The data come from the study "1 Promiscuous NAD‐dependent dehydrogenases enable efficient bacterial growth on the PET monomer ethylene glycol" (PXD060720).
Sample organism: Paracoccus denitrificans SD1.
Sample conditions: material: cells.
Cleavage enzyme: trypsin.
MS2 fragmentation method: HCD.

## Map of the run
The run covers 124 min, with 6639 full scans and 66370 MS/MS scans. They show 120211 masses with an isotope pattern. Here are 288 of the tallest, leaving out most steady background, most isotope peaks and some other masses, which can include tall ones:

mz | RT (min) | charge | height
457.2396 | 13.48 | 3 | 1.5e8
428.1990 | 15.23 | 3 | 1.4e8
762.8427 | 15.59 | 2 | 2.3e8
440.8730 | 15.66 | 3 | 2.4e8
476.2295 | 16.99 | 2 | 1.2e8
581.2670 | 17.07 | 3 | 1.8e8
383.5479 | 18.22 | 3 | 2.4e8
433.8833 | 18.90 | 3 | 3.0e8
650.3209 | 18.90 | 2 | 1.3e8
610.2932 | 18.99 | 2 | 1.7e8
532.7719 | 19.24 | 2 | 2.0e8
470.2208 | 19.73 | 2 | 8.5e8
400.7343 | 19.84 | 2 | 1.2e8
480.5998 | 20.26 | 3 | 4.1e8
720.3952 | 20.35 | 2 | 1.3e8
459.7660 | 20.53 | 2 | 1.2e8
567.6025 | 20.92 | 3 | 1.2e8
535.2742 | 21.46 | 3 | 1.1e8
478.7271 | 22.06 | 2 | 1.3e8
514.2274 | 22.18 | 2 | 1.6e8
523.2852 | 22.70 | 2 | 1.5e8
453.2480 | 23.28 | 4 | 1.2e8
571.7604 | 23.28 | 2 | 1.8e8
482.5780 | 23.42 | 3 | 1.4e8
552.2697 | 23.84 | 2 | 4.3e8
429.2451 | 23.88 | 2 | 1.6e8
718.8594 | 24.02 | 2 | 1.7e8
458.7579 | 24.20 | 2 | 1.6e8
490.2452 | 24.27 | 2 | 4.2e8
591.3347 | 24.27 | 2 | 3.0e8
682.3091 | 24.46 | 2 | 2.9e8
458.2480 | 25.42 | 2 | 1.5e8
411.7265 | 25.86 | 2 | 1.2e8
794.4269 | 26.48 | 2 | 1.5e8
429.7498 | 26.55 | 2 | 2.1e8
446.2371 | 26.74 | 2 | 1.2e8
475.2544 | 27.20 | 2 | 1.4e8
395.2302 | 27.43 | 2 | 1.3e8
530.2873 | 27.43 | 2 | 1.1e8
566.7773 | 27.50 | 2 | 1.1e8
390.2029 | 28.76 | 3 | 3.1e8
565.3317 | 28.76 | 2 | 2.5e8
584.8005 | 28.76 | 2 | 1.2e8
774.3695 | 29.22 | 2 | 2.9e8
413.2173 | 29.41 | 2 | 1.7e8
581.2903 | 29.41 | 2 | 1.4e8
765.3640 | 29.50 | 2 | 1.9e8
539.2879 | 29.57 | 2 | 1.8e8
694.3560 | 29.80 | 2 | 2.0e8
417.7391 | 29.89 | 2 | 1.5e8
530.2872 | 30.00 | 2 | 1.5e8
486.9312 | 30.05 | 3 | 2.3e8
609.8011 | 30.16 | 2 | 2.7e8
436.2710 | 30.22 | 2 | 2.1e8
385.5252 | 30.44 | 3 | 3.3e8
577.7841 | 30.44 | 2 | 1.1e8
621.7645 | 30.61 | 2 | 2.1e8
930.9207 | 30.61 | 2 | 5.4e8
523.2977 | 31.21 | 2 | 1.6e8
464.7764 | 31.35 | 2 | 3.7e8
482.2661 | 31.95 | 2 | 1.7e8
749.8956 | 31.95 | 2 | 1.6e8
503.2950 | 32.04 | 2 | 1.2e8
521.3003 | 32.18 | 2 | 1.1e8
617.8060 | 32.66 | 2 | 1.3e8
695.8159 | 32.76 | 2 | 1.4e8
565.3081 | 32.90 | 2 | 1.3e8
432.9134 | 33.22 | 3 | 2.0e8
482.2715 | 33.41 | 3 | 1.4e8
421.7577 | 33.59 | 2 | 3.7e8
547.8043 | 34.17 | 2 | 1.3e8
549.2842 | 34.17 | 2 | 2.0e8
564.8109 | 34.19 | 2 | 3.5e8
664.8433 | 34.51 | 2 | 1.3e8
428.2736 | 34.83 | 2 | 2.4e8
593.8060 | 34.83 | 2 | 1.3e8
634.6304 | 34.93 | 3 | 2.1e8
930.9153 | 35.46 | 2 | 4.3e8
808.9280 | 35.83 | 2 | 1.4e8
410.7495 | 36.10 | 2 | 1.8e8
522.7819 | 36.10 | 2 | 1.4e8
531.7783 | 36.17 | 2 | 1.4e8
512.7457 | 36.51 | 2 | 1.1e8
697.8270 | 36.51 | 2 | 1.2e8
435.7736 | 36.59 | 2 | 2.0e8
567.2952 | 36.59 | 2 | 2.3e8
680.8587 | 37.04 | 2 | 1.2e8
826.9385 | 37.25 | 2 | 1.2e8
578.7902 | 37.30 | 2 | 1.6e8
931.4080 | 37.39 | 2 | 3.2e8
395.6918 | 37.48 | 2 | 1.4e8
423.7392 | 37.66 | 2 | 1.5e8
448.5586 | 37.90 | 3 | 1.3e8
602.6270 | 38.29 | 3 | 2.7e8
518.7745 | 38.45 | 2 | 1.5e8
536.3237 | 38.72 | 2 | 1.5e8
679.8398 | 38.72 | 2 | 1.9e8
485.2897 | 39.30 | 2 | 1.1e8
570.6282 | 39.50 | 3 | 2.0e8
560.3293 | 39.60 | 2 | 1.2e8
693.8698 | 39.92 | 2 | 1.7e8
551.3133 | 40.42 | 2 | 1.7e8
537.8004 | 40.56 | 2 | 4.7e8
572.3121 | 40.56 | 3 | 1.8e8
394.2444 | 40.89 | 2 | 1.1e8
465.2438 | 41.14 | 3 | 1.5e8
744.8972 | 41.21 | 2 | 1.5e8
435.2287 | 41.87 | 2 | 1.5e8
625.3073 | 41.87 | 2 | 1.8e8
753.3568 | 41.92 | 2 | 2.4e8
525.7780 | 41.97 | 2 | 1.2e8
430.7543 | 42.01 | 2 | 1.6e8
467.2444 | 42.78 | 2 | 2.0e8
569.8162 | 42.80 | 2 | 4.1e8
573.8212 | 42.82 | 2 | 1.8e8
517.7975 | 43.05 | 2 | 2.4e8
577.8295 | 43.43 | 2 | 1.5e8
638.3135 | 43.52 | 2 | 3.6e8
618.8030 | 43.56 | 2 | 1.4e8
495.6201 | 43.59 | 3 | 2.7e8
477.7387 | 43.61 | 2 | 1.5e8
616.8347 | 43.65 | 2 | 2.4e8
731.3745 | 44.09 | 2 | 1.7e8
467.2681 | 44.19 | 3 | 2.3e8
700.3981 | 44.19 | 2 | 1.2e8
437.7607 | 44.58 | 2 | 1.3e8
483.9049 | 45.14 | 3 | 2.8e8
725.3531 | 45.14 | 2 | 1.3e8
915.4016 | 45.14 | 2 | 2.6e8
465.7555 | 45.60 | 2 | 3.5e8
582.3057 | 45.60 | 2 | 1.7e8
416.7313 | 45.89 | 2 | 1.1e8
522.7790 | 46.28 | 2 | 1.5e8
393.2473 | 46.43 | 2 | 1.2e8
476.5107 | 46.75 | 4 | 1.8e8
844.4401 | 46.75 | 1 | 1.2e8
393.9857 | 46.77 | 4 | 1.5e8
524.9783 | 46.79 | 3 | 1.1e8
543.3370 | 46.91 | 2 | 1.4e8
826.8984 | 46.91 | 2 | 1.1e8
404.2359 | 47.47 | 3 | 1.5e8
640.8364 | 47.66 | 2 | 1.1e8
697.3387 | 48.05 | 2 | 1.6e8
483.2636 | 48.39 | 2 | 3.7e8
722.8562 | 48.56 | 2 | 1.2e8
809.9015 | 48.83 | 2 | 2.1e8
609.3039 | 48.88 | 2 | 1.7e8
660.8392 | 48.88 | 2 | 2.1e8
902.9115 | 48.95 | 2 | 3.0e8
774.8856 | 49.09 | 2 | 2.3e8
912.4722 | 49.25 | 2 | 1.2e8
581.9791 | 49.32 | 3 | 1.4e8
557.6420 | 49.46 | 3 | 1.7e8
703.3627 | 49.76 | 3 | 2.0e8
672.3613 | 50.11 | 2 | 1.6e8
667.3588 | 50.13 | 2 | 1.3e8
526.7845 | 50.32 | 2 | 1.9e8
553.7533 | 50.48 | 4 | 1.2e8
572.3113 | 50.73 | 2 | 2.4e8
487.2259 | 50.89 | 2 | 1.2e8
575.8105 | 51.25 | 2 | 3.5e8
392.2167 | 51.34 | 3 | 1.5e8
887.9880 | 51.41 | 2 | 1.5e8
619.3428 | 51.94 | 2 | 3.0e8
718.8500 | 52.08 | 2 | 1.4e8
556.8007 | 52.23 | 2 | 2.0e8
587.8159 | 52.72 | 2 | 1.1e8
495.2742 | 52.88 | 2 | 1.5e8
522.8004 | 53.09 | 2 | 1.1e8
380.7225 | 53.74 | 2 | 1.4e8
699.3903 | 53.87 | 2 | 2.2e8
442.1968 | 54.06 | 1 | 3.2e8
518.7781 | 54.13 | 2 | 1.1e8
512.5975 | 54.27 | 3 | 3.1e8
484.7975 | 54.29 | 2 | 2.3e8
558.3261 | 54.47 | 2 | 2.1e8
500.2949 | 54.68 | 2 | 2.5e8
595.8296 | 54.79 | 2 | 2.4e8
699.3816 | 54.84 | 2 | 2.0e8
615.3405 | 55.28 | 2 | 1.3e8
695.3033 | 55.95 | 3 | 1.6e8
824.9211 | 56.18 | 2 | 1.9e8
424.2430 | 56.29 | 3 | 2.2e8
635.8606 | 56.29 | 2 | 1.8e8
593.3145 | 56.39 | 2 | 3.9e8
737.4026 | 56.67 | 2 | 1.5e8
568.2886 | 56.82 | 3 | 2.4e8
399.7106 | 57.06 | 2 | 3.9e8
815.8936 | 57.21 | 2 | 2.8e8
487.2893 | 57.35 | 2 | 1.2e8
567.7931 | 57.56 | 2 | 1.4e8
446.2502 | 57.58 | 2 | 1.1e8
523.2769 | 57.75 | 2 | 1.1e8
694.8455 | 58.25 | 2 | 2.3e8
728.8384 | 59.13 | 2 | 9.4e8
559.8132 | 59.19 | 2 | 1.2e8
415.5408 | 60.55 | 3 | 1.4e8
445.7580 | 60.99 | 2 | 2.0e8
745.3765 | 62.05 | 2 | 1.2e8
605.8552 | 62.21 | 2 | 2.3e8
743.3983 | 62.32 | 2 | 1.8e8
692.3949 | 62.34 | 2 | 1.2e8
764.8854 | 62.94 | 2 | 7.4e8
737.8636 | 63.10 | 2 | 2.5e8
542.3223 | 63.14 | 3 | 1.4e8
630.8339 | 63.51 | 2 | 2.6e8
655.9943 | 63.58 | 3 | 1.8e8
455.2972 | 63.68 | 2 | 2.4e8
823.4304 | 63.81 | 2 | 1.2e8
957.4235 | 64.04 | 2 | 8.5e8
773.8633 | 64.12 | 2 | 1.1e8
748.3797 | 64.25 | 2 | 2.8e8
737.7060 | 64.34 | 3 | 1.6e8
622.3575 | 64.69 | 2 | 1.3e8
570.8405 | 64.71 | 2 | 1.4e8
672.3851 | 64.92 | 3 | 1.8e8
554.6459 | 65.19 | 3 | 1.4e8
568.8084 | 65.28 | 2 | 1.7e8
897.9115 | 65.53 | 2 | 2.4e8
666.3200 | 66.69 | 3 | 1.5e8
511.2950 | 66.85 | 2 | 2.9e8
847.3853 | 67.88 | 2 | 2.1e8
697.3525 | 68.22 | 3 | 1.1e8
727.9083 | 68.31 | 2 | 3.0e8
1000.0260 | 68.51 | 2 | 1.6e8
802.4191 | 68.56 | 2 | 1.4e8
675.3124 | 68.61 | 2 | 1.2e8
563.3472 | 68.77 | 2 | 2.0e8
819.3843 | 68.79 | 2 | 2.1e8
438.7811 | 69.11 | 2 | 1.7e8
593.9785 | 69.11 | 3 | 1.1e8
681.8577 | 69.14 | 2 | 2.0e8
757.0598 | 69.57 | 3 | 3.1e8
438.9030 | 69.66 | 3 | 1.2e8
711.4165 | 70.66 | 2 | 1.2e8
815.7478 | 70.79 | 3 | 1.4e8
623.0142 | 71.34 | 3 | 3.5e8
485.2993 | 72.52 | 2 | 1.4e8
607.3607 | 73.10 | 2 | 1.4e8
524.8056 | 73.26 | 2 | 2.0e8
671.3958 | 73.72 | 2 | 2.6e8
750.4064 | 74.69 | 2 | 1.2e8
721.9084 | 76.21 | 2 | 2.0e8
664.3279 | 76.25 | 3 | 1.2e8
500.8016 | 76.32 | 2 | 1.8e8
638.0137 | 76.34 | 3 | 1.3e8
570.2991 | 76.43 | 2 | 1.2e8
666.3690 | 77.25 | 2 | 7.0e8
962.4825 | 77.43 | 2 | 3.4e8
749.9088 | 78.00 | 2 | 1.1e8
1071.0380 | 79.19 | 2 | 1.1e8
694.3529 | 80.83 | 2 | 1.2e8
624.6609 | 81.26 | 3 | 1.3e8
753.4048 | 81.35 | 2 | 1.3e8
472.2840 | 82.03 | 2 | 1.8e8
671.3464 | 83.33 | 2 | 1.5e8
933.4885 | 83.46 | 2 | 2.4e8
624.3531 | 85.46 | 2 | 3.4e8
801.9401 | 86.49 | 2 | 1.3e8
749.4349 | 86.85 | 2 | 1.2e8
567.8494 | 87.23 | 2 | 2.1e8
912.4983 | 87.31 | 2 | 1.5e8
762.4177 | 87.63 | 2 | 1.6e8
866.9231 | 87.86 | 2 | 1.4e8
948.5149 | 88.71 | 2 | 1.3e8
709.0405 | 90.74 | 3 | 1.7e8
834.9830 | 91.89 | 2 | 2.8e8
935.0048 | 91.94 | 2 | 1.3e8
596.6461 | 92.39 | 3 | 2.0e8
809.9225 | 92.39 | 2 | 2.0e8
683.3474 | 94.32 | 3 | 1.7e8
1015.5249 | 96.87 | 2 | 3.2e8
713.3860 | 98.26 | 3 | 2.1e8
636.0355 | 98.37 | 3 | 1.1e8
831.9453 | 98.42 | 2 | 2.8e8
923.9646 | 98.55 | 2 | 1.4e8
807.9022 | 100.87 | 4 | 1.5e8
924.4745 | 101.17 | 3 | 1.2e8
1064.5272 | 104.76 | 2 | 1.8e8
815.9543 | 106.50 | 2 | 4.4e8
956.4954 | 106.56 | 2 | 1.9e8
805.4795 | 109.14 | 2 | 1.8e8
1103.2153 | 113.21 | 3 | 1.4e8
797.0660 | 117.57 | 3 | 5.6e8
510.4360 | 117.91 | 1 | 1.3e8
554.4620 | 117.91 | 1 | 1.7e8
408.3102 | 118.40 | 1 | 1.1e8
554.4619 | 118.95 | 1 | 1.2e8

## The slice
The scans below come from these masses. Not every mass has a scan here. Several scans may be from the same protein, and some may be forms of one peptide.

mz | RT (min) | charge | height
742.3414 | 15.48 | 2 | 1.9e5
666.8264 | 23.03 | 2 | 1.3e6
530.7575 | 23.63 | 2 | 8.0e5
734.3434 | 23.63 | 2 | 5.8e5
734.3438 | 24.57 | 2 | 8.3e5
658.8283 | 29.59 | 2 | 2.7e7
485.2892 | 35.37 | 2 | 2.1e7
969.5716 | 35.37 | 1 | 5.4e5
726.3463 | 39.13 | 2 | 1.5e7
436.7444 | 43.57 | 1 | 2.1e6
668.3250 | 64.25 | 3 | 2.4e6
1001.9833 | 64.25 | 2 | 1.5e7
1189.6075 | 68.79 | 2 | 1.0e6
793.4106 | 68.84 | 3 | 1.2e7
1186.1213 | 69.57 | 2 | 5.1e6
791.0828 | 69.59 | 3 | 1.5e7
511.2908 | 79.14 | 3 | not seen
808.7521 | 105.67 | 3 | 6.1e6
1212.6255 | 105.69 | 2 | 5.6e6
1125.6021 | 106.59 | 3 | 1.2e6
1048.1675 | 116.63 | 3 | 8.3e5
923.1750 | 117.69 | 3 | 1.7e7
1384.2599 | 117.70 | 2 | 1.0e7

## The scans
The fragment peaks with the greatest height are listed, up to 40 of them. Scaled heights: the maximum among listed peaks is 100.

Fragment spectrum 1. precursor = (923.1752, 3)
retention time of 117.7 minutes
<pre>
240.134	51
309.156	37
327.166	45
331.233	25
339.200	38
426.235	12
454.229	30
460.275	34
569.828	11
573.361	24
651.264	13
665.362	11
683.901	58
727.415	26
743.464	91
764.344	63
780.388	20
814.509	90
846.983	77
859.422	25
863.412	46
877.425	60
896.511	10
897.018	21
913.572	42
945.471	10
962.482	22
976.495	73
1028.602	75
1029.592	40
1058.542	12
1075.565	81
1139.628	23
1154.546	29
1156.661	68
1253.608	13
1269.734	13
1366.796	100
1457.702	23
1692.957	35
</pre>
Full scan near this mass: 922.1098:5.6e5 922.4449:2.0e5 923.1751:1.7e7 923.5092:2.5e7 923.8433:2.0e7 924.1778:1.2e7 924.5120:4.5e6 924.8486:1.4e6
Assigned peaks: 331.23 y3 +ALK; 460.28 y4 +E; 573.36 y5 +I; 743.46 y7 +GL; 814.51 y8 +A; 913.57 y9 +V; 1028.60 y10 +D; 1156.66 y11 +Q; 1269.73 y12 +I; 1366.80 y13 +P; 683.90 y13²⁺; 727.42 y14²⁺ +S; 1692.96 y17 +PAA; 846.98 y17²⁺; 896.51 y18²⁺ +V; 764.34 b7; 877.43 b8 +I; 976.50 b9 +V; 1075.57 b10 +V; 1139.63 y11-NH3; 569.83 y11-H2O²⁺; 1029.59 y21-NH3²⁺; 859.42 b8-H2O; 240.13 internal-PAA; 327.17 internal-PAAS; 339.20 internal-PIQ; 426.24 internal-SPIQ; 454.23 internal-PIQD; 897.02 y18²⁺ isotope
Best candidate: LTGEYEAIVVPAASPIQDVAGLIEALK [confident]
From: Uncharacterized protein UPF0065 (Pden_0308, A1AYS8)

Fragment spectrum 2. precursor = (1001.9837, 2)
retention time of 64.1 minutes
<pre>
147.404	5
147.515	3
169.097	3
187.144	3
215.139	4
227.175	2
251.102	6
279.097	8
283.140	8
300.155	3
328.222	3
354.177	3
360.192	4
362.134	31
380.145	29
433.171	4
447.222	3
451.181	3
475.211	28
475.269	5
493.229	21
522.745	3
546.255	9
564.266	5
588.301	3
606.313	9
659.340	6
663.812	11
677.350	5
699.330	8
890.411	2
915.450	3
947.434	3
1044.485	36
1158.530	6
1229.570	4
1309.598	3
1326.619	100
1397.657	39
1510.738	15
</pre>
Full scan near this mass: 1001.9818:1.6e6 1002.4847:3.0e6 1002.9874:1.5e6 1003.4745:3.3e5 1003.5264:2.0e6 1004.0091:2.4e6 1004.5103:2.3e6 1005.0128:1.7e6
Assigned peaks: 890.41 y8; 947.43 y9 +G; 1044.49 y10 +P; 522.75 y10²⁺; 1158.53 y11 +N; 1229.57 y12 +A; 1326.62 y13 +P; 663.81 y13²⁺; 1397.66 y14 +A; 699.33 y14²⁺; 1510.74 y15 +I; 279.10 b2 +DY; 380.15 b3 +T; 493.23 b4 +I; 606.31 b5 +I; 677.35 b6 +A; 1309.60 y13-NH3; 362.13 b3-H2O; 588.30 b5-H2O; 659.34 b6-H2O; 251.10 a2; 169.10 internal-AP; 187.14 internal-TI-CO; 215.14 internal-TI; 227.18 internal-II; 283.14 internal-PAN; 328.22 internal-TII; 354.18 internal-APAN
Best candidate: DYTIIAPANPGGGWDQTAR [confident]
From: Uncharacterized protein UPF0065 (Pden_0308, A1AYS8)

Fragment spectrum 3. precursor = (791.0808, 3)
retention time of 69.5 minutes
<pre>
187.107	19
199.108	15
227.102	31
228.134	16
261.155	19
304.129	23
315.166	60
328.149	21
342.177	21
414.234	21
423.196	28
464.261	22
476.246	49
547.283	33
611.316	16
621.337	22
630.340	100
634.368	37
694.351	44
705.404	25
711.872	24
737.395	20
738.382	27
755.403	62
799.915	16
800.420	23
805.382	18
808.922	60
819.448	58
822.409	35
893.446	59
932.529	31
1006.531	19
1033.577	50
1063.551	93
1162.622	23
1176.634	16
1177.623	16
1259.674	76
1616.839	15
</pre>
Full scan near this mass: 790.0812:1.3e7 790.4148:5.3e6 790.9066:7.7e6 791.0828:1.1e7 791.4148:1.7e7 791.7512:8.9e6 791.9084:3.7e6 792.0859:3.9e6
Assigned peaks: 261.16 y2 +NK; 476.25 y4 +SQ; 547.28 y5 +A; 694.35 y6 +F; 822.41 y7 +Q; 893.45 y8 +A; 1006.53 y9 +L; 1063.55 y10 +G; 1176.63 y11 +I; 1616.84 y17; 808.92 y17²⁺; 187.11 b2 +SV; 315.17 b3 +Q; 414.23 b4 +V; 755.40 b7 +QNV; 805.38 y7-NH3; 1259.67 y12-H2O; 630.34 y12-H2O²⁺; 799.92 y17-H2O²⁺; 737.40 b7-H2O; 738.38 b7-NH3; 228.13 internal-VQ; 342.18 internal-VQN; 800.42 y17-H2O²⁺ isotope
Best candidate: SVQVQNVPGAGGTIGLAQFASQNK [confident]
From: Uncharacterized protein UPF0065 (Pden_0308, A1AYS8)

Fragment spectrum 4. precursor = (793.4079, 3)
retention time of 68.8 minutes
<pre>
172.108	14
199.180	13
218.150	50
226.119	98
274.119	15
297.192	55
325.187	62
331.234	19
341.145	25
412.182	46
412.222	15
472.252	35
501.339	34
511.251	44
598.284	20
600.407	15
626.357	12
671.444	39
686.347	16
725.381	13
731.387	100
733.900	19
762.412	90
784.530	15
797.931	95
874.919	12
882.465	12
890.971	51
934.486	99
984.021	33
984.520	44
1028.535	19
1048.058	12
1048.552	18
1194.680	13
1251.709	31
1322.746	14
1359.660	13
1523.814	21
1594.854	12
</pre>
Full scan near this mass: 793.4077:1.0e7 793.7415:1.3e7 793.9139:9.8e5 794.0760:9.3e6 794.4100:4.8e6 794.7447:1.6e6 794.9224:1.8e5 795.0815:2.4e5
Assigned peaks: 218.15 y2 +AK; 331.23 y3 +I; 501.34 y5 +GL; 600.41 y6 +V; 671.44 y7 +A; 784.53 y8 +I; 1194.68 y12; 1251.71 y13 +G; 626.36 y13²⁺; 1322.75 y14 +A; 733.90 y16²⁺ +GS; 1523.81 y17 +G; 762.41 y17²⁺; 1594.85 y18 +A; 797.93 y18²⁺; 890.97 y19²⁺ +W; 934.49 y20²⁺ +S; 984.02 y21²⁺ +V; 1048.06 y23²⁺ +GA; 731.39 y24³⁺ +P; 341.15 b4; 412.18 b5 +A; 511.25 b6 +V; 598.28 b7 +S; 725.38 y16-NH3²⁺; 882.47 y19-NH3²⁺; 226.12 internal-PGA; 274.12 internal-SW; 325.19 internal-PGAV; 412.22 internal-PGAVS; 984.52 y21²⁺ isotope; 1048.55 y23²⁺ isotope
Best candidate: ADPGAVSWAGGSAGGTDHIAVGLIAK [confident]
From: Uncharacterized protein UPF0065 (Pden_0308, A1AYS8)

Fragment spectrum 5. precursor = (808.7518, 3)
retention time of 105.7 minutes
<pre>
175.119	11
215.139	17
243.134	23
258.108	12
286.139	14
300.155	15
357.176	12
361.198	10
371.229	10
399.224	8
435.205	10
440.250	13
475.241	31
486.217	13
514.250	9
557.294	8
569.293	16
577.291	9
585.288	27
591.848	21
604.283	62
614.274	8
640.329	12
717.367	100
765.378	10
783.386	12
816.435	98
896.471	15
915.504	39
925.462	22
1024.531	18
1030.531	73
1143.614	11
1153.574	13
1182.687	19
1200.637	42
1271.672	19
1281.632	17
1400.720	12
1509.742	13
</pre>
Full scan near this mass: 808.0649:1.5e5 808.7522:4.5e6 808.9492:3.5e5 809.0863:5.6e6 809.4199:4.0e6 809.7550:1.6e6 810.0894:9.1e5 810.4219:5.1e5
Assigned peaks: 175.12 y1 +R; 361.20 y2 +W; 475.24 y3 +N; 604.28 y4 +E; 717.37 y5 +L; 816.44 y6 +V; 915.50 y7 +V; 1030.53 y8 +D; 1143.61 y9 +L; 1200.64 y10 +G; 1271.67 y11 +A; 1400.72 y12 +E; 243.13 b2 +LE; 300.16 b3 +G; 399.22 b4 +V; 514.25 b5 +D; 585.29 b6 +A; 783.39 b8 +PT; 896.47 b9 +L; 1024.53 b10 +Q; 1153.57 b11 +E; 1281.63 b13 +AG; 1509.74 b15 +LD; 765.38 b8-H2O; 215.14 a2; 371.23 a4; 557.29 a6; 258.11 internal-QE; 286.14 internal-EGV; 357.18 internal-LEN; 440.25 internal-PTLQ; 569.29 internal-PTLQE; 640.33 internal-PTLQEA
Best candidate: LEGVDAPTLQEAGLDVVLENWR [confident]
From: Uncharacterized protein UPF0065 (Pden_0308, A1AYS8)

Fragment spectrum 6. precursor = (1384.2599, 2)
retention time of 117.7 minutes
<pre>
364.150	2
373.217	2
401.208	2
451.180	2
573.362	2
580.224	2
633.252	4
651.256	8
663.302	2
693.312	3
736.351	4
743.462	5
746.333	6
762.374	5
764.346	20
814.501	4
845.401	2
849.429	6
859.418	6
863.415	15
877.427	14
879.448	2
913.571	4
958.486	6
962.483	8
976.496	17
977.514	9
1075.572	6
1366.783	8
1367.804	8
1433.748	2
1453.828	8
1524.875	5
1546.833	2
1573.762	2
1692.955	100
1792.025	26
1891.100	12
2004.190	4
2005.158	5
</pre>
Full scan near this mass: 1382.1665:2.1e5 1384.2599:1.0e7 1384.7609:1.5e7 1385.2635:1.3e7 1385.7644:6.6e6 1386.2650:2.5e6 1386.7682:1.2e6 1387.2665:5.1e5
Same neutral mass as scan 1, at another charge and at about the same time. Recurring here: that scan's b9, b10, y5, y7, y8, y9, y13 and y17.
Assigned peaks: 573.36 y5; 743.46 y7 +GL; 814.50 y8 +A; 913.57 y9 +V; 1366.78 y13; 1453.83 y14 +S; 1524.88 y15 +A; 1692.96 y17 +PA; 1792.03 y18 +V; 1891.10 y19 +V; 2004.19 y20 +I; 401.21 b4; 693.31 b6 +YE; 764.35 b7 +A; 877.43 b8 +I; 976.50 b9 +V; 1075.57 b10 +V; 746.33 b7-H2O; 859.42 b8-H2O; 958.49 b9-H2O; 736.35 a7; 364.15 internal-YEA; 451.18 internal-TGEY
Best candidate: LTGEYEAIVVPAASPIQDVAGLIEALK [confident]
From: Uncharacterized protein UPF0065 (Pden_0308, A1AYS8)

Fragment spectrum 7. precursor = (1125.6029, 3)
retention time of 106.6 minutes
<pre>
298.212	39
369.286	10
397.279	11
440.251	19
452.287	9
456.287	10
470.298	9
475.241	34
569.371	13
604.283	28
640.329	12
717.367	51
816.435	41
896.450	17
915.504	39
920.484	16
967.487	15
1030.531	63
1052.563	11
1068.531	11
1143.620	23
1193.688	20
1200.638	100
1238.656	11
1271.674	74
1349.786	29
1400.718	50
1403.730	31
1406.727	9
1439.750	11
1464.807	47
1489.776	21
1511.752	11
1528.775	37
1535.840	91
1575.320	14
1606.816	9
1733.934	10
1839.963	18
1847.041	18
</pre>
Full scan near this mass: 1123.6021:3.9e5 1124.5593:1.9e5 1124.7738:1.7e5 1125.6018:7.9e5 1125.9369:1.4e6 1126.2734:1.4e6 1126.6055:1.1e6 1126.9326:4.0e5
Relative to scan 5, this peptide measures about 950.55 Da heavier. The peaks in common include scan 5's y5, y6, y7, y8, y9, y10, y11 and y12. Shifted by that mass: scan 5's b2 to 1193.69 (b11 here), b4 to 1349.79 (b13 here), b5 to 1464.81 (b14 here), b6 to 1535.84 (b15 here), b8 to 1733.93 (b17 here).
Assigned peaks: 475.24 y3 +NWR; 604.28 y4 +E; 717.37 y5 +L; 816.44 y6 +V; 915.50 y7 +V; 1030.53 y8 +D; 1143.62 y9 +L; 1200.64 y10 +G; 1271.67 y11 +A; 1400.72 y12 +E; 1528.78 y13 +Q; 1839.96 y16 +PTL; 920.48 y16²⁺; 1403.73 y25²⁺; 1489.78 y27²⁺ +TA; 298.21 b3 +LLA; 397.28 b4 +V; 569.37 b6 +TA; 1193.69 b11; 1349.79 b13 +GV; 1464.81 b14 +D; 1535.84 b15 +A; 1733.93 b17 +PT; 1847.04 b18 +L; 1052.56 b20²⁺ +QE; 1511.75 y13-NH3; 369.29 a4; 440.25 internal-PTLQ; 640.33 internal-PTLQEA
Best candidate: LLAVTAPERLEGVDAPTLQEAGLDVVLENWR [confident]
From: Uncharacterized protein UPF0065 (Pden_0308, A1AYS8)

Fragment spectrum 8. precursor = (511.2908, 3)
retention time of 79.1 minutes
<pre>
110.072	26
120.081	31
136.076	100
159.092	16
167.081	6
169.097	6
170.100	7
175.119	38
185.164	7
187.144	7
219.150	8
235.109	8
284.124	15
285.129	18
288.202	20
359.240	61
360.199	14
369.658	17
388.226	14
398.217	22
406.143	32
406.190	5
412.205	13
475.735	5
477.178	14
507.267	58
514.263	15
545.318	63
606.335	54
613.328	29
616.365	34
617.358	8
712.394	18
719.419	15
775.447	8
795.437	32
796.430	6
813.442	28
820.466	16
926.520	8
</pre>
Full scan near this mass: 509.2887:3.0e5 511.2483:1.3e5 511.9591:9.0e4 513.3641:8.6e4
Assigned peaks: 175.12 y1 +R; 360.20 y3 +AN; 507.27 y4 +F; 606.34 y5 +V; 719.42 y6 +I; 820.47 y7 +T; 514.26 b4; 613.33 b5 +V; 712.39 b6 +V; 813.44 b7 +T; 926.52 b8 +I; 795.44 b7-H2O; 796.43 b7-NH3; 398.22 b7-H2O²⁺; 120.08 imm(F)
Best candidate: ERLDVVTIVFANR [confident]
From: Thiamine pyrophosphate enzyme domain protein TPP-binding protein (Pden_4594, A1BAW3)

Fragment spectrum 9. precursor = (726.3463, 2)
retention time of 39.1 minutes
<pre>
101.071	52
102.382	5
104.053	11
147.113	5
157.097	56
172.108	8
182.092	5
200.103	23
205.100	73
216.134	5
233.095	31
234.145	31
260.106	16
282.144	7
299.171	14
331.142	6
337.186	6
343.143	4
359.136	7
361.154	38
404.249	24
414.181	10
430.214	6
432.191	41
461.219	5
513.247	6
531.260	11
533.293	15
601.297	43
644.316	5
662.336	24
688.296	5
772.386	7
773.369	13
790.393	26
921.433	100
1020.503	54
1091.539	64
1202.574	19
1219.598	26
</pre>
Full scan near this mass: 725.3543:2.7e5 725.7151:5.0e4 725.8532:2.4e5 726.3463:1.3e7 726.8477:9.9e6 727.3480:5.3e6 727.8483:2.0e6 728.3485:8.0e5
Assigned peaks: 147.11 y1 +K; 234.15 y2 +S; 404.25 y4 +GI; 533.29 y5 +E; 662.34 y6 +E; 790.39 y7 +Q; 921.43 y8 +M; 461.22 y8²⁺; 1020.50 y9 +V; 1091.54 y10 +A; 1219.60 y11 +Q; 233.10 b2 +TM; 361.15 b3 +Q; 432.19 b4 +A; 531.26 b5 +V; 216.13 y2-H2O; 772.39 y7-H2O; 773.37 y7-NH3; 1202.57 y11-NH3; 601.30 y11-H2O²⁺; 343.14 b3-H2O; 414.18 b4-H2O; 513.25 b5-H2O; 205.10 a2; 172.11 internal-QA-CO; 200.10 internal-QA; 260.11 internal-MQ; 299.17 internal-QAV; 331.14 internal-MQA; 430.21 internal-MQAV; 101.07 imm(Q); 104.05 imm(M)
Best candidate: TMQAVMQEEGISK [confident]
From: Uncharacterized protein UPF0065 (Pden_0308, A1AYS8)

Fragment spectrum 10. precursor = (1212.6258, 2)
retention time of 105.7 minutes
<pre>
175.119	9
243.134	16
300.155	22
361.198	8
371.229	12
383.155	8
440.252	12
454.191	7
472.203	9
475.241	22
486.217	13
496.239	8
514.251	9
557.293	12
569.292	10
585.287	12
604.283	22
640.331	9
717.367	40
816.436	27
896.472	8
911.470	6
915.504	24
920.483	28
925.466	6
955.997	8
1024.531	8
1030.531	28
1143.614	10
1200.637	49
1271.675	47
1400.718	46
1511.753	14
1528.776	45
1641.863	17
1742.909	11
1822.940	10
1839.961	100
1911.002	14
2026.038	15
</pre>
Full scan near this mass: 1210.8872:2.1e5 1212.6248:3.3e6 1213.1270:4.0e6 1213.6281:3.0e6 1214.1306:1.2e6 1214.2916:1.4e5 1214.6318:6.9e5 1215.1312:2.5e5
Same neutral mass as scan 5, in a different charge state and at about the same time. Recurring here: scan 5's y5, y6, y7, y8, y9, y10, y11 and y12.
Assigned peaks: 175.12 y1 +R; 361.20 y2 +W; 475.24 y3 +N; 604.28 y4 +E; 717.37 y5 +L; 816.44 y6 +V; 915.50 y7 +V; 1030.53 y8 +D; 1143.61 y9 +L; 1200.64 y10 +G; 1271.68 y11 +A; 1400.72 y12 +E; 1528.78 y13 +Q; 1641.86 y14 +L; 1742.91 y15 +T; 1839.96 y16 +P; 920.48 y16²⁺; 1911.00 y17 +A; 956.00 y17²⁺; 2026.04 y18 +D; 243.13 b2 +LE; 300.16 b3 +G; 514.25 b5 +VD; 585.29 b6 +A; 896.47 b9 +PTL; 1024.53 b10 +Q; 1511.75 y13-NH3; 1822.94 y16-NH3; 911.47 y16-H2O²⁺; 496.24 b5-H2O; 557.29 a6; 440.25 internal-PTLQ; 569.29 internal-PTLQE; 640.33 internal-PTLQEA
Best candidate: LEGVDAPTLQEAGLDVVLENWR [confident]
From: Uncharacterized protein UPF0065 (Pden_0308, A1AYS8)

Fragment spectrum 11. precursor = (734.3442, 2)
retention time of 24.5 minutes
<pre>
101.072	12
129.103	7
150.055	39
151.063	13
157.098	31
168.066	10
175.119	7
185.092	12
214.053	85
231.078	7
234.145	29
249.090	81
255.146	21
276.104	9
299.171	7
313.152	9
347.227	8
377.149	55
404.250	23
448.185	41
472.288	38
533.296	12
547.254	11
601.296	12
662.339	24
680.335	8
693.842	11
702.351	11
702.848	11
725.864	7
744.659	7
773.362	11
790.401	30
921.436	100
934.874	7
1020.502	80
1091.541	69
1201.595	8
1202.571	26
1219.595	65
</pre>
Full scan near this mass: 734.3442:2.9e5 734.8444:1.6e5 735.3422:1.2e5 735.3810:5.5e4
Against scan 9, the neutral mass is about 16.00 Da heavier. Shared peaks include scan 9's y4, y5, y6, y7, y8, y9, y10 and y11. Shifted by that mass: that scan's b2 to 249.09, b3 to 377.15, b4 to 448.19, b5 to 547.25.
Assigned peaks: 234.15 y2 +SK; 347.23 y3 +I; 404.25 y4 +G; 533.30 y5 +E; 662.34 y6 +E; 790.40 y7 +Q; 921.44 y8 +M; 1020.50 y9 +V; 1091.54 y10 +A; 1219.60 y11 +Q; 249.09 b2 +TM[Oxidation]; 377.15 b3 +Q; 448.19 b4 +A; 547.25 b5 +V; 129.10 y1-H2O; 773.36 y7-NH3; 1201.60 y11-H2O; 1202.57 y11-NH3; 601.30 y11-H2O²⁺; 185.09 b2-CH4SO; 231.08 b2-H2O; 313.15 b3-CH4SO; 276.10 internal-M[Oxidation]Q; 299.17 internal-QAV; 101.07 imm(Q)
Best candidate: TM[Oxidation]QAVMQEEGISK [confident]
From: Uncharacterized protein UPF0065 (Pden_0308, A1AYS8)

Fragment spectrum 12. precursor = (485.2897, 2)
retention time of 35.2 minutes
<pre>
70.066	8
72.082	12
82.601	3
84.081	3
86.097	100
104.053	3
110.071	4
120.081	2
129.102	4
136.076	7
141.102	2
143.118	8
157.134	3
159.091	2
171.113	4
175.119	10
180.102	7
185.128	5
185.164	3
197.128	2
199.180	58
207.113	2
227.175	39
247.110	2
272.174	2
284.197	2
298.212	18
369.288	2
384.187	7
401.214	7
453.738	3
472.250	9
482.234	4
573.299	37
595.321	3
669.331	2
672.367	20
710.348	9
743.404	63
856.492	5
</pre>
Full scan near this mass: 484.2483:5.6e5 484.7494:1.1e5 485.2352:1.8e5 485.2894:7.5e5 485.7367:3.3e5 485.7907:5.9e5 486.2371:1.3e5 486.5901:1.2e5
Assigned peaks: 175.12 y1 +R; 401.21 y3 +PE; 472.25 y4 +A; 573.30 y5 +T; 672.37 y6 +V; 743.40 y7 +A; 856.49 y8 +L; 227.18 b2 +LL; 298.21 b3 +A; 384.19 y3-NH3; 199.18 a2; 143.12 internal-AV-CO; 157.13 internal-LA-CO; 171.11 internal-AV; 185.13 internal-LA; 284.20 internal-LAV; 70.07 imm(P); 72.08 imm(V); 86.10 imm(L/I)
Best candidate: LLAVTAPER [confident]
From: Uncharacterized protein UPF0065 (Pden_0308, A1AYS8)

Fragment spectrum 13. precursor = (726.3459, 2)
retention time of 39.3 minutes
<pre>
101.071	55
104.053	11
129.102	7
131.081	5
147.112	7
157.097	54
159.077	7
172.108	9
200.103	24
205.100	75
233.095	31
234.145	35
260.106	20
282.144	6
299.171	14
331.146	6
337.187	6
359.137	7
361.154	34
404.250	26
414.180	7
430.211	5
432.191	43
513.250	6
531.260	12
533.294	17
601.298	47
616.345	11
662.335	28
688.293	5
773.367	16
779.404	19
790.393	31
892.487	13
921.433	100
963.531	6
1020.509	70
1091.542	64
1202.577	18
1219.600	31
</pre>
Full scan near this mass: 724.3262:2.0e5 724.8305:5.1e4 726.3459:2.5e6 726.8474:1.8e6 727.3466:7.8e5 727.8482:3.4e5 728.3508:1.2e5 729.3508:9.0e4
Same precursor as scan 9 and at about the same time. Shared peaks include scan 9's y4, y5, y6, y7, y8, y9, y10 and y11.
Assigned peaks: 147.11 y1 +K; 234.15 y2 +S; 404.25 y4 +GI; 533.29 y5 +E; 662.34 y6 +E; 790.39 y7 +Q; 921.43 y8 +M; 1020.51 y9 +V; 1091.54 y10 +A; 1219.60 y11 +Q; 233.10 b2 +TM; 361.15 b3 +Q; 432.19 b4 +A; 531.26 b5 +V; 129.10 y1-H2O; 773.37 y7-NH3; 1202.58 y11-NH3; 601.30 y11-H2O²⁺; 414.18 b4-H2O; 513.25 b5-H2O; 205.10 a2; 172.11 internal-QA-CO; 200.10 internal-QA; 260.11 internal-MQ; 299.17 internal-QAV; 331.15 internal-MQA; 430.21 internal-MQAV; 101.07 imm(Q); 104.05 imm(M)
Best candidate: TMQAVMQEEGISK [confident]
From: Uncharacterized protein UPF0065 (Pden_0308, A1AYS8)
Probable co-eluting peptide: SASDAGALYGSVTPR/2 at m/z 726.36, with 159.08 b2; 616.35 y6; 779.40 y7; 892.49 y8; 963.53 y9

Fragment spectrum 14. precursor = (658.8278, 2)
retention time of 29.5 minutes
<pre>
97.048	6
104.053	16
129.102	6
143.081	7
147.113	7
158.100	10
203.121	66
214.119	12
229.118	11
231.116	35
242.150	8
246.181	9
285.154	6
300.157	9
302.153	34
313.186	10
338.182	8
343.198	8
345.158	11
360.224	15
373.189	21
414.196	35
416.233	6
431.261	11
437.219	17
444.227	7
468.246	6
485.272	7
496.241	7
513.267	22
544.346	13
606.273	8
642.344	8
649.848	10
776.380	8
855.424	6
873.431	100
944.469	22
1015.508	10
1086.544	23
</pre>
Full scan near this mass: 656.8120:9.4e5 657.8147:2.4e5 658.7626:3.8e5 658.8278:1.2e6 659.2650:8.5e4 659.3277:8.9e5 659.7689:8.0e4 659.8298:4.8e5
Assigned peaks: 147.11 y1 +K; 606.27 y5; 776.38 y7 +GL; 873.43 y8 +P; 437.22 y8²⁺; 944.47 y9 +A; 1015.51 y10 +A; 1086.54 y11 +A; 231.12 b2 +MV; 302.15 b3 +A; 373.19 b4 +A; 444.23 b5 +A; 129.10 y1-H2O; 855.42 y8-H2O; 203.12 a2; 416.23 a5; 143.08 internal-AA; 214.12 internal-AAA; 242.15 internal-VAA; 313.19 internal-VAAA; 104.05 imm(M)
Best candidate: MVAAAPGLSDEQK [confident]
From: Uncharacterized protein UPF0065 (Pden_0308, A1AYS8)

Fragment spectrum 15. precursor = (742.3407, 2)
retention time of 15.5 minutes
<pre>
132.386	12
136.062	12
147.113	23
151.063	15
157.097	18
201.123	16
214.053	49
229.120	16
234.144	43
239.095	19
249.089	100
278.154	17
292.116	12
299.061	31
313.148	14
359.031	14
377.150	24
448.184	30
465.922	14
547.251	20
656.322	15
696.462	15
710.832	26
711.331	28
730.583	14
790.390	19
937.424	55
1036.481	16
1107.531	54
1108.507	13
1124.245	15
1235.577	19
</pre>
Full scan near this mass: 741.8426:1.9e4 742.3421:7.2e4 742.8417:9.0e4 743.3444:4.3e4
Against scan 11, this peptide measures about 15.99 Da heavier. Shared peaks include scan 11's b2, b3, b4, b5, y2 and y7. Moved by the same mass: scan 11's y8 to 937.42, y10 to 1107.53.
Assigned peaks: 147.11 y1 +K; 234.14 y2 +S; 790.39 y7; 937.42 y8 +M[Oxidation]; 1107.53 y10 +AV; 249.09 b2 +TM[Oxidation]; 377.15 b3 +Q; 448.18 b4 +A; 547.25 b5 +V; 313.15 b3-CH4SO; 201.12 internal-IS
Best candidate: TM[Oxidation]QAVM[Oxidation]QEEGISK [confident]
From: Uncharacterized protein UPF0065 (Pden_0308, A1AYS8)

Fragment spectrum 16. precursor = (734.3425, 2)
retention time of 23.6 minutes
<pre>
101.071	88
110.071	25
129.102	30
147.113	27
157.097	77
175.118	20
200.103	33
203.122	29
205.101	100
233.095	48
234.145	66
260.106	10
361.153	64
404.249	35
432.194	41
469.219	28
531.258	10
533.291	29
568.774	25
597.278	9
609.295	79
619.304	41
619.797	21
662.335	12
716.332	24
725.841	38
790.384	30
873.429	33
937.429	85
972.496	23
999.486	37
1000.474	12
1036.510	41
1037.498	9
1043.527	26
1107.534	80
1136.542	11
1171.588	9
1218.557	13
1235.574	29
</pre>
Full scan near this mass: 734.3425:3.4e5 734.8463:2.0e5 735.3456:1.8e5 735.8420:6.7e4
Same precursor as scan 11. A modification may sit on another residue here, which would move the fragments between the two sites. Recurring here: that scan's y2, y4, y5, y6 and y7.
Assigned peaks: 147.11 y1 +K; 234.15 y2 +S; 404.25 y4 +GI; 533.29 y5 +E; 662.34 y6 +E; 790.38 y7 +Q; 937.43 y8 +M[Oxidation]; 469.22 y8²⁺; 1036.51 y9 +V; 1107.53 y10 +A; 1235.57 y11 +Q; 233.10 b2 +TM; 361.15 b3 +Q; 432.19 b4 +A; 531.26 b5 +V; 129.10 y1-H2O; 873.43 y8-CH4SO; 972.50 y9-CH4SO; 1171.59 y11-CH4SO; 1218.56 y11-NH3; 609.30 y11-H2O²⁺; 205.10 a2; 725.84 precursor-NH3²⁺; 200.10 internal-QA; 260.11 internal-MQ; 101.07 imm(Q)
Best candidate: TMQAVM[Oxidation]QEEGISK [confident]
From: Uncharacterized protein UPF0065 (Pden_0308, A1AYS8)

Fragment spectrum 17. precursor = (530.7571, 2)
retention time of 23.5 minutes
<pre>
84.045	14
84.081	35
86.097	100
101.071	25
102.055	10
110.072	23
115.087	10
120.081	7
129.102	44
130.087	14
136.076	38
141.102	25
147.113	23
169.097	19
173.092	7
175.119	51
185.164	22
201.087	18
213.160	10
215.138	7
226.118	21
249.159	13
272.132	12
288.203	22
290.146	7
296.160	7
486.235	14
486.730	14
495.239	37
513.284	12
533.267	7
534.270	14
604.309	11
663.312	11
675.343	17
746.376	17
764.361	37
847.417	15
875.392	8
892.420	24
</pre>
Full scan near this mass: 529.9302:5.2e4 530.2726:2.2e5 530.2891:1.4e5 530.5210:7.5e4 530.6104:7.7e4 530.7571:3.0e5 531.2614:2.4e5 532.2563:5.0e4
Assigned peaks: 175.12 y1 +R; 290.15 y2 +D; 534.27 y4 +ML; 663.31 y5 +E; 764.36 y6 +T; 892.42 y7 +Q; 495.24 y8²⁺ +P; 169.10 b2 +AP; 272.13 y2-H2O; 875.39 y7-NH3; 486.24 y8-H2O²⁺; 486.73 y8-NH3²⁺; 141.10 a2; 226.12 internal-PQ; 84.05 imm(E-H2O); 86.10 imm(L/I); 101.07 imm(Q); 102.06 imm(E)
Best candidate: APQTEMLDR [confident]
From: Thiamine pyrophosphate enzyme domain protein TPP-binding protein (Pden_4594, A1BAW3)

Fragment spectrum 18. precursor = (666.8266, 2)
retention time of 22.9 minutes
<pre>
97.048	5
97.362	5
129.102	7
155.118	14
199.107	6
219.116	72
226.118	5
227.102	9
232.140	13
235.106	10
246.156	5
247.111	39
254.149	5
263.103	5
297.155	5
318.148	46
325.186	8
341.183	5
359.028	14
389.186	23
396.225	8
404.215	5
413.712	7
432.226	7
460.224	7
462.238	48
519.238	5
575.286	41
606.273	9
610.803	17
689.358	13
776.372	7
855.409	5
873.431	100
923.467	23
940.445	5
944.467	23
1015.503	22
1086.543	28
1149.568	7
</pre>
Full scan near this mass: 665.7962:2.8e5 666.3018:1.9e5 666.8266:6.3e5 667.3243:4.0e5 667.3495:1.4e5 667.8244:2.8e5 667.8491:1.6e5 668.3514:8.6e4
Relative to scan 14, the neutral mass is about 16.00 Da heavier. Recurring here: that scan's y5, y7, y8, y9, y10 and y11. Moved by the same mass: scan 14's b2 to 247.11, b3 to 318.15, b4 to 389.19, b5 to 460.22.
Assigned peaks: 404.22 y3 +EQK; 519.24 y4 +D; 606.27 y5 +S; 776.37 y7 +GL; 873.43 y8 +P; 944.47 y9 +A; 1015.50 y10 +A; 1086.54 y11 +A; 247.11 b2 +M[Oxidation]V; 318.15 b3 +A; 389.19 b4 +A; 460.22 b5 +A; 129.10 y1-H2O; 254.15 b3-CH4SO; 325.19 b4-CH4SO; 396.23 b5-CH4SO; 219.12 a2; 432.23 a5; 226.12 internal-APG; 297.16 internal-AAPG
Best candidate: M[Oxidation]VAAAPGLSDEQK [confident]
From: Uncharacterized protein UPF0065 (Pden_0308, A1AYS8)

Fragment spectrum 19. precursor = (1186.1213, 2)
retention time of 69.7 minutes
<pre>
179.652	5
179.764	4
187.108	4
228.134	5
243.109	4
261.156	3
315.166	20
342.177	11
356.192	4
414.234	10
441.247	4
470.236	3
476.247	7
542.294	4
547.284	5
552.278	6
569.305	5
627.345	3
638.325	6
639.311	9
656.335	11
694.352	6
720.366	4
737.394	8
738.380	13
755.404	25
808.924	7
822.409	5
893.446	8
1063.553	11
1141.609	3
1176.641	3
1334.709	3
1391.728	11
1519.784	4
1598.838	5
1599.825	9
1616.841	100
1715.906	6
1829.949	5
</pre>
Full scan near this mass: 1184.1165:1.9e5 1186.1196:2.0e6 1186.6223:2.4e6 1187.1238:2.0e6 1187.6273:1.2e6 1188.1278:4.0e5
The same neutral mass as scan 3, in a different charge state and at about the same time. Shared peaks include scan 3's y5, y6, y7, y8, y10, y11, y17 and y17²⁺.
Assigned peaks: 261.16 y2 +NK; 476.25 y4 +SQ; 547.28 y5 +A; 694.35 y6 +F; 822.41 y7 +Q; 893.45 y8 +A; 1063.55 y10 +GL; 1176.64 y11 +I; 1334.71 y13 +GT; 1391.73 y14 +G; 1519.78 y16 +GA; 1616.84 y17 +P; 808.92 y17²⁺; 1715.91 y18 +V; 1829.95 y19 +N; 187.11 b2 +SV; 315.17 b3 +Q; 414.23 b4 +V; 542.29 b5 +Q; 656.34 b6 +N; 755.40 b7 +V; 1598.84 y17-H2O; 1599.83 y17-NH3; 638.33 b6-H2O; 639.31 b6-NH3; 737.39 b7-H2O; 738.38 b7-NH3; 228.13 internal-VQ; 243.11 internal-QN; 342.18 internal-VQN; 356.19 internal-QVQ; 441.25 internal-VQNV; 470.24 internal-QVQN
Best candidate: SVQVQNVPGAGGTIGLAQFASQNK [confident]
From: Uncharacterized protein UPF0065 (Pden_0308, A1AYS8)

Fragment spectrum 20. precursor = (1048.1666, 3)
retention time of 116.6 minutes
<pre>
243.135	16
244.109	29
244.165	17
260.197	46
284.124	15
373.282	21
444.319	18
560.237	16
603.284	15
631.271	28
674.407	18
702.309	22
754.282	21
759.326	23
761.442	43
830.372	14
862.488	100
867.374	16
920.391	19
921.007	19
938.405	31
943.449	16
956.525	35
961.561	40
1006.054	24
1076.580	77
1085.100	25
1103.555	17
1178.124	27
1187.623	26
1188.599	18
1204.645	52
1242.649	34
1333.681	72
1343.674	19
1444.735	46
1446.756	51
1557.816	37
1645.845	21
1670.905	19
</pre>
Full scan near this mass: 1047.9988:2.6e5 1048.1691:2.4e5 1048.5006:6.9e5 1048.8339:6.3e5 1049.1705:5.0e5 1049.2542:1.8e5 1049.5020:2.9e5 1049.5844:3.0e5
Assigned peaks: 260.20 y2 +LK; 373.28 y3 +I; 444.32 y4 +A; 674.41 y6 +TE; 761.44 y7 +S; 862.49 y8 +T; 961.56 y9 +V; 1076.58 y10 +D; 1204.65 y11 +Q; 1333.68 y12 +E; 1446.76 y13 +L; 1645.85 y15 +AQ; 244.11 b2 +GW; 754.28 b6; 867.37 b7 +L; 938.41 b8 +A; 1187.62 y11-NH3; 1557.82 y14-NH3; 920.39 b8-H2O; 243.14 internal-LE; 284.12 internal-GPE; 702.31 internal-PEFEAQ
Best candidate: GWMDTYLAGPEFEAQLEQDVTSTEAILK [confident]
From: Uncharacterized protein UPF0065 (Pden_0308, A1AYS8)

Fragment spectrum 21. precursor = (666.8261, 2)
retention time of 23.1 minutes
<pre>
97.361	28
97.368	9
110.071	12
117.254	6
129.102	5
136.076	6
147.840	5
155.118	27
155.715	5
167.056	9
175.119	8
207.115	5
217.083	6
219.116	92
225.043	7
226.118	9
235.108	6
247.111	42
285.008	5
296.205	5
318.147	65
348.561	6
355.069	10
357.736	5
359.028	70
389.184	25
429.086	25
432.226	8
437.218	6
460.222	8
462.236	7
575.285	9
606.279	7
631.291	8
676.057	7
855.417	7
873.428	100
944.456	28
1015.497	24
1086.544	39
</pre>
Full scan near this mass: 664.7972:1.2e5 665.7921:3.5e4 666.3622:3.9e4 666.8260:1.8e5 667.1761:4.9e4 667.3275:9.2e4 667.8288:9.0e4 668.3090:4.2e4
Same precursor as scan 18 and at about the same time. Recurring here: that scan's b3, b4, b5, y5, y8, y9, y10 and y11.
Assigned peaks: 606.28 y5; 873.43 y8 +PGL; 437.22 y8²⁺; 944.46 y9 +A; 1015.50 y10 +A; 1086.54 y11 +A; 247.11 b2 +M[Oxidation]V; 318.15 b3 +A; 389.18 b4 +A; 460.22 b5 +A; 129.10 y1-H2O; 855.42 y8-H2O; 219.12 a2; 432.23 a5; 226.12 internal-APG
Best candidate: M[Oxidation]VAAAPGLSDEQK [probable]
From: Uncharacterized protein UPF0065 (Pden_0308, A1AYS8)

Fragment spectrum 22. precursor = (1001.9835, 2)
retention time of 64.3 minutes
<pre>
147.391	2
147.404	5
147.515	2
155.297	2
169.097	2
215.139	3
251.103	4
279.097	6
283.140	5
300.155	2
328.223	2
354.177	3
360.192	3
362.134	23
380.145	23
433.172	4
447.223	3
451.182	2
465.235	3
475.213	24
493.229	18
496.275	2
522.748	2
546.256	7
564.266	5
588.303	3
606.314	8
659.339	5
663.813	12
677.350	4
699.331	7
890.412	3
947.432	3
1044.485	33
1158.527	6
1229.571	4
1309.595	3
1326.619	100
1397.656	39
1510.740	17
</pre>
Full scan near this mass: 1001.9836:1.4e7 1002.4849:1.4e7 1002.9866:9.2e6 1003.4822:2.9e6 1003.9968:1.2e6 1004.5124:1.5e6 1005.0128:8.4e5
The same precursor as scan 2 and at about the same time. The peaks in common include scan 2's y10²⁺, y11, y12, y13, y13²⁺, y14, y14²⁺ and y15.
Assigned peaks: 890.41 y8; 947.43 y9 +G; 1044.49 y10 +P; 522.75 y10²⁺; 1158.53 y11 +N; 1229.57 y12 +A; 1326.62 y13 +P; 663.81 y13²⁺; 1397.66 y14 +A; 699.33 y14²⁺; 1510.74 y15 +I; 279.10 b2 +DY; 380.15 b3 +T; 493.23 b4 +I; 606.31 b5 +I; 677.35 b6 +A; 1309.60 y13-NH3; 362.13 b3-H2O; 588.30 b5-H2O; 659.34 b6-H2O; 251.10 a2; 465.24 a4; 169.10 internal-AP; 215.14 internal-TI; 283.14 internal-PAN; 328.22 internal-TII; 354.18 internal-APAN
Best candidate: DYTIIAPANPGGGWDQTAR [confident]
From: Uncharacterized protein UPF0065 (Pden_0308, A1AYS8)

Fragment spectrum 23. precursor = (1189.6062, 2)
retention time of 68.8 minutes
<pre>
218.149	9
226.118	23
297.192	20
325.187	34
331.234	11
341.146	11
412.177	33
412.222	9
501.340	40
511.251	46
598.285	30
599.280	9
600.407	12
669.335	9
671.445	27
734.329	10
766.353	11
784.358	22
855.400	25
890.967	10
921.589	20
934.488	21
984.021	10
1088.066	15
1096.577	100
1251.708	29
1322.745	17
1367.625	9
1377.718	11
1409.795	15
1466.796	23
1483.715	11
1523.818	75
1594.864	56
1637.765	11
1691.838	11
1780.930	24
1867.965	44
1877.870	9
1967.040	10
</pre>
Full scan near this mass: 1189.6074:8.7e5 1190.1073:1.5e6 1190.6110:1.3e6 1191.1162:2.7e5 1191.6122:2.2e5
The same neutral mass as scan 4, at another charge and at about the same time. Shared peaks include scan 4's y7, y13, y14, y17, y18, y19²⁺, y20²⁺ and y21²⁺.
Assigned peaks: 218.15 y2 +AK; 331.23 y3 +I; 501.34 y5 +GL; 600.41 y6 +V; 671.45 y7 +A; 921.59 y9 +HI; 1251.71 y13; 1322.75 y14 +A; 1466.80 y16 +GS; 1523.82 y17 +G; 1594.86 y18 +A; 1780.93 y19 +W; 890.97 y19²⁺; 1867.97 y20 +S; 934.49 y20²⁺; 1967.04 y21 +V; 984.02 y21²⁺; 1096.58 y24²⁺ +PGA; 341.15 b4; 511.25 b6 +AV; 598.29 b7 +S; 784.36 b8 +W; 855.40 b9 +A; 1877.87 b21; 1088.07 y24-NH3²⁺; 766.35 b8-H2O; 226.12 internal-PGA; 325.19 internal-PGAV; 412.22 internal-PGAVS
Best candidate: ADPGAVSWAGGSAGGTDHIAVGLIAK [confident]
From: Uncharacterized protein UPF0065 (Pden_0308, A1AYS8)

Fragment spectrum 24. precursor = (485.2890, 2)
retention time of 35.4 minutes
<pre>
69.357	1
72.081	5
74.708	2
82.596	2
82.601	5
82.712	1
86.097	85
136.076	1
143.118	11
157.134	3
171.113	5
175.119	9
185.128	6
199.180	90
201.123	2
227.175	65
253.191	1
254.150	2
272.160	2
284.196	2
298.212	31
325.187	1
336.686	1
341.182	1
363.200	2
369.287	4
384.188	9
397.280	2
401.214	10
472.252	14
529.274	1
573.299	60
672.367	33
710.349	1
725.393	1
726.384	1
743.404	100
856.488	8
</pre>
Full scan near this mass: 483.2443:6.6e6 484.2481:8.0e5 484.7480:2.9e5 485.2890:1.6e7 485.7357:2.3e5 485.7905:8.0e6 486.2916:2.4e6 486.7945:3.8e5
Same precursor as scan 12 and at about the same time. Shared peaks include that scan's b3, y1, y3, y4, y5, y6, y7 and y8.
Assigned peaks: 175.12 y1 +R; 401.21 y3 +PE; 472.25 y4 +A; 573.30 y5 +T; 672.37 y6 +V; 336.69 y6²⁺; 743.40 y7 +A; 856.49 y8 +L; 227.18 b2 +LL; 298.21 b3 +A; 397.28 b4 +V; 384.19 y3-NH3; 725.39 y7-H2O; 726.38 y7-NH3; 363.20 y7-H2O²⁺; 199.18 a2; 369.29 a4; 143.12 internal-AV-CO; 157.13 internal-LA-CO; 171.11 internal-AV; 185.13 internal-LA; 201.12 internal-VT; 254.15 internal-AVT-H2O; 272.16 internal-AVT; 284.20 internal-LAV; 72.08 imm(V); 86.10 imm(L/I)
Best candidate: LLAVTAPER [confident]
From: Uncharacterized protein UPF0065 (Pden_0308, A1AYS8)

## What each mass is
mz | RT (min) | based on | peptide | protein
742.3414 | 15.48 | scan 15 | TM[Oxidation]QAVM[Oxidation]QEEGISK | Uncharacterized protein UPF0065 (A1AYS8)
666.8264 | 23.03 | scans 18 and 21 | M[Oxidation]VAAAPGLSDEQK | Uncharacterized protein UPF0065 (A1AYS8)
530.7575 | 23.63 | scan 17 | APQTEMLDR | Thiamine pyrophosphate enzyme domain protein TPP-binding protein (A1BAW3)
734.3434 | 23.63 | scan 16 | TMQAVM[Oxidation]QEEGISK | Uncharacterized protein UPF0065 (A1AYS8)
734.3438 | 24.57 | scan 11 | TM[Oxidation]QAVMQEEGISK | Uncharacterized protein UPF0065 (A1AYS8)
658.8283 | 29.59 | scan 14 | MVAAAPGLSDEQK | Uncharacterized protein UPF0065 (A1AYS8)
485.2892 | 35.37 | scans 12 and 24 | LLAVTAPER | Uncharacterized protein UPF0065 (A1AYS8)
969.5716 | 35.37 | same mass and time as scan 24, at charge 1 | LLAVTAPER | Uncharacterized protein UPF0065 (A1AYS8)
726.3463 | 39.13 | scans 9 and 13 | TMQAVMQEEGISK | Uncharacterized protein UPF0065 (A1AYS8)
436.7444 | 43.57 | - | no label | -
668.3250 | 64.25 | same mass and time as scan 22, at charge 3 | DYTIIAPANPGGGWDQTAR | Uncharacterized protein UPF0065 (A1AYS8)
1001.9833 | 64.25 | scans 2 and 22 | DYTIIAPANPGGGWDQTAR | Uncharacterized protein UPF0065 (A1AYS8)
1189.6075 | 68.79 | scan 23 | ADPGAVSWAGGSAGGTDHIAVGLIAK | Uncharacterized protein UPF0065 (A1AYS8)
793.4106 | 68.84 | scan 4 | ADPGAVSWAGGSAGGTDHIAVGLIAK | Uncharacterized protein UPF0065 (A1AYS8)
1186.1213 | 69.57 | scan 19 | SVQVQNVPGAGGTIGLAQFASQNK | Uncharacterized protein UPF0065 (A1AYS8)
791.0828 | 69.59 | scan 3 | SVQVQNVPGAGGTIGLAQFASQNK | Uncharacterized protein UPF0065 (A1AYS8)
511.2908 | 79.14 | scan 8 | ERLDVVTIVFANR | Thiamine pyrophosphate enzyme domain protein TPP-binding protein (A1BAW3)
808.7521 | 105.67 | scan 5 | LEGVDAPTLQEAGLDVVLENWR | Uncharacterized protein UPF0065 (A1AYS8)
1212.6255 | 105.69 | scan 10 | LEGVDAPTLQEAGLDVVLENWR | Uncharacterized protein UPF0065 (A1AYS8)
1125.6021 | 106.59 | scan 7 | LLAVTAPERLEGVDAPTLQEAGLDVVLENWR | Uncharacterized protein UPF0065 (A1AYS8)
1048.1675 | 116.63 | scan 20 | GWMDTYLAGPEFEAQLEQDVTSTEAILK | Uncharacterized protein UPF0065 (A1AYS8)
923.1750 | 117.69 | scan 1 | LTGEYEAIVVPAASPIQDVAGLIEALK | Uncharacterized protein UPF0065 (A1AYS8)
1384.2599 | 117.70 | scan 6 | LTGEYEAIVVPAASPIQDVAGLIEALK | Uncharacterized protein UPF0065 (A1AYS8)

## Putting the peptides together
- Scans 1, 2, 3, 4, 5, 6, 7, 9, 10, 11, 12, 13, 14, 15, 16, 18, 19, 20, 21, 22, 23 and 24: 10 peptides of Uncharacterized protein UPF0065 (Pden_0308, A1AYS8). These scans cover residues 21-76, 111-163, 213-256 and 280-307 of its 313 residues.
- Scans 8 and 17: 2 peptides of Thiamine pyrophosphate enzyme domain protein TPP-binding protein (Pden_4594, A1BAW3). These scans cover residues 212-220 and 428-440 of its 514 residues.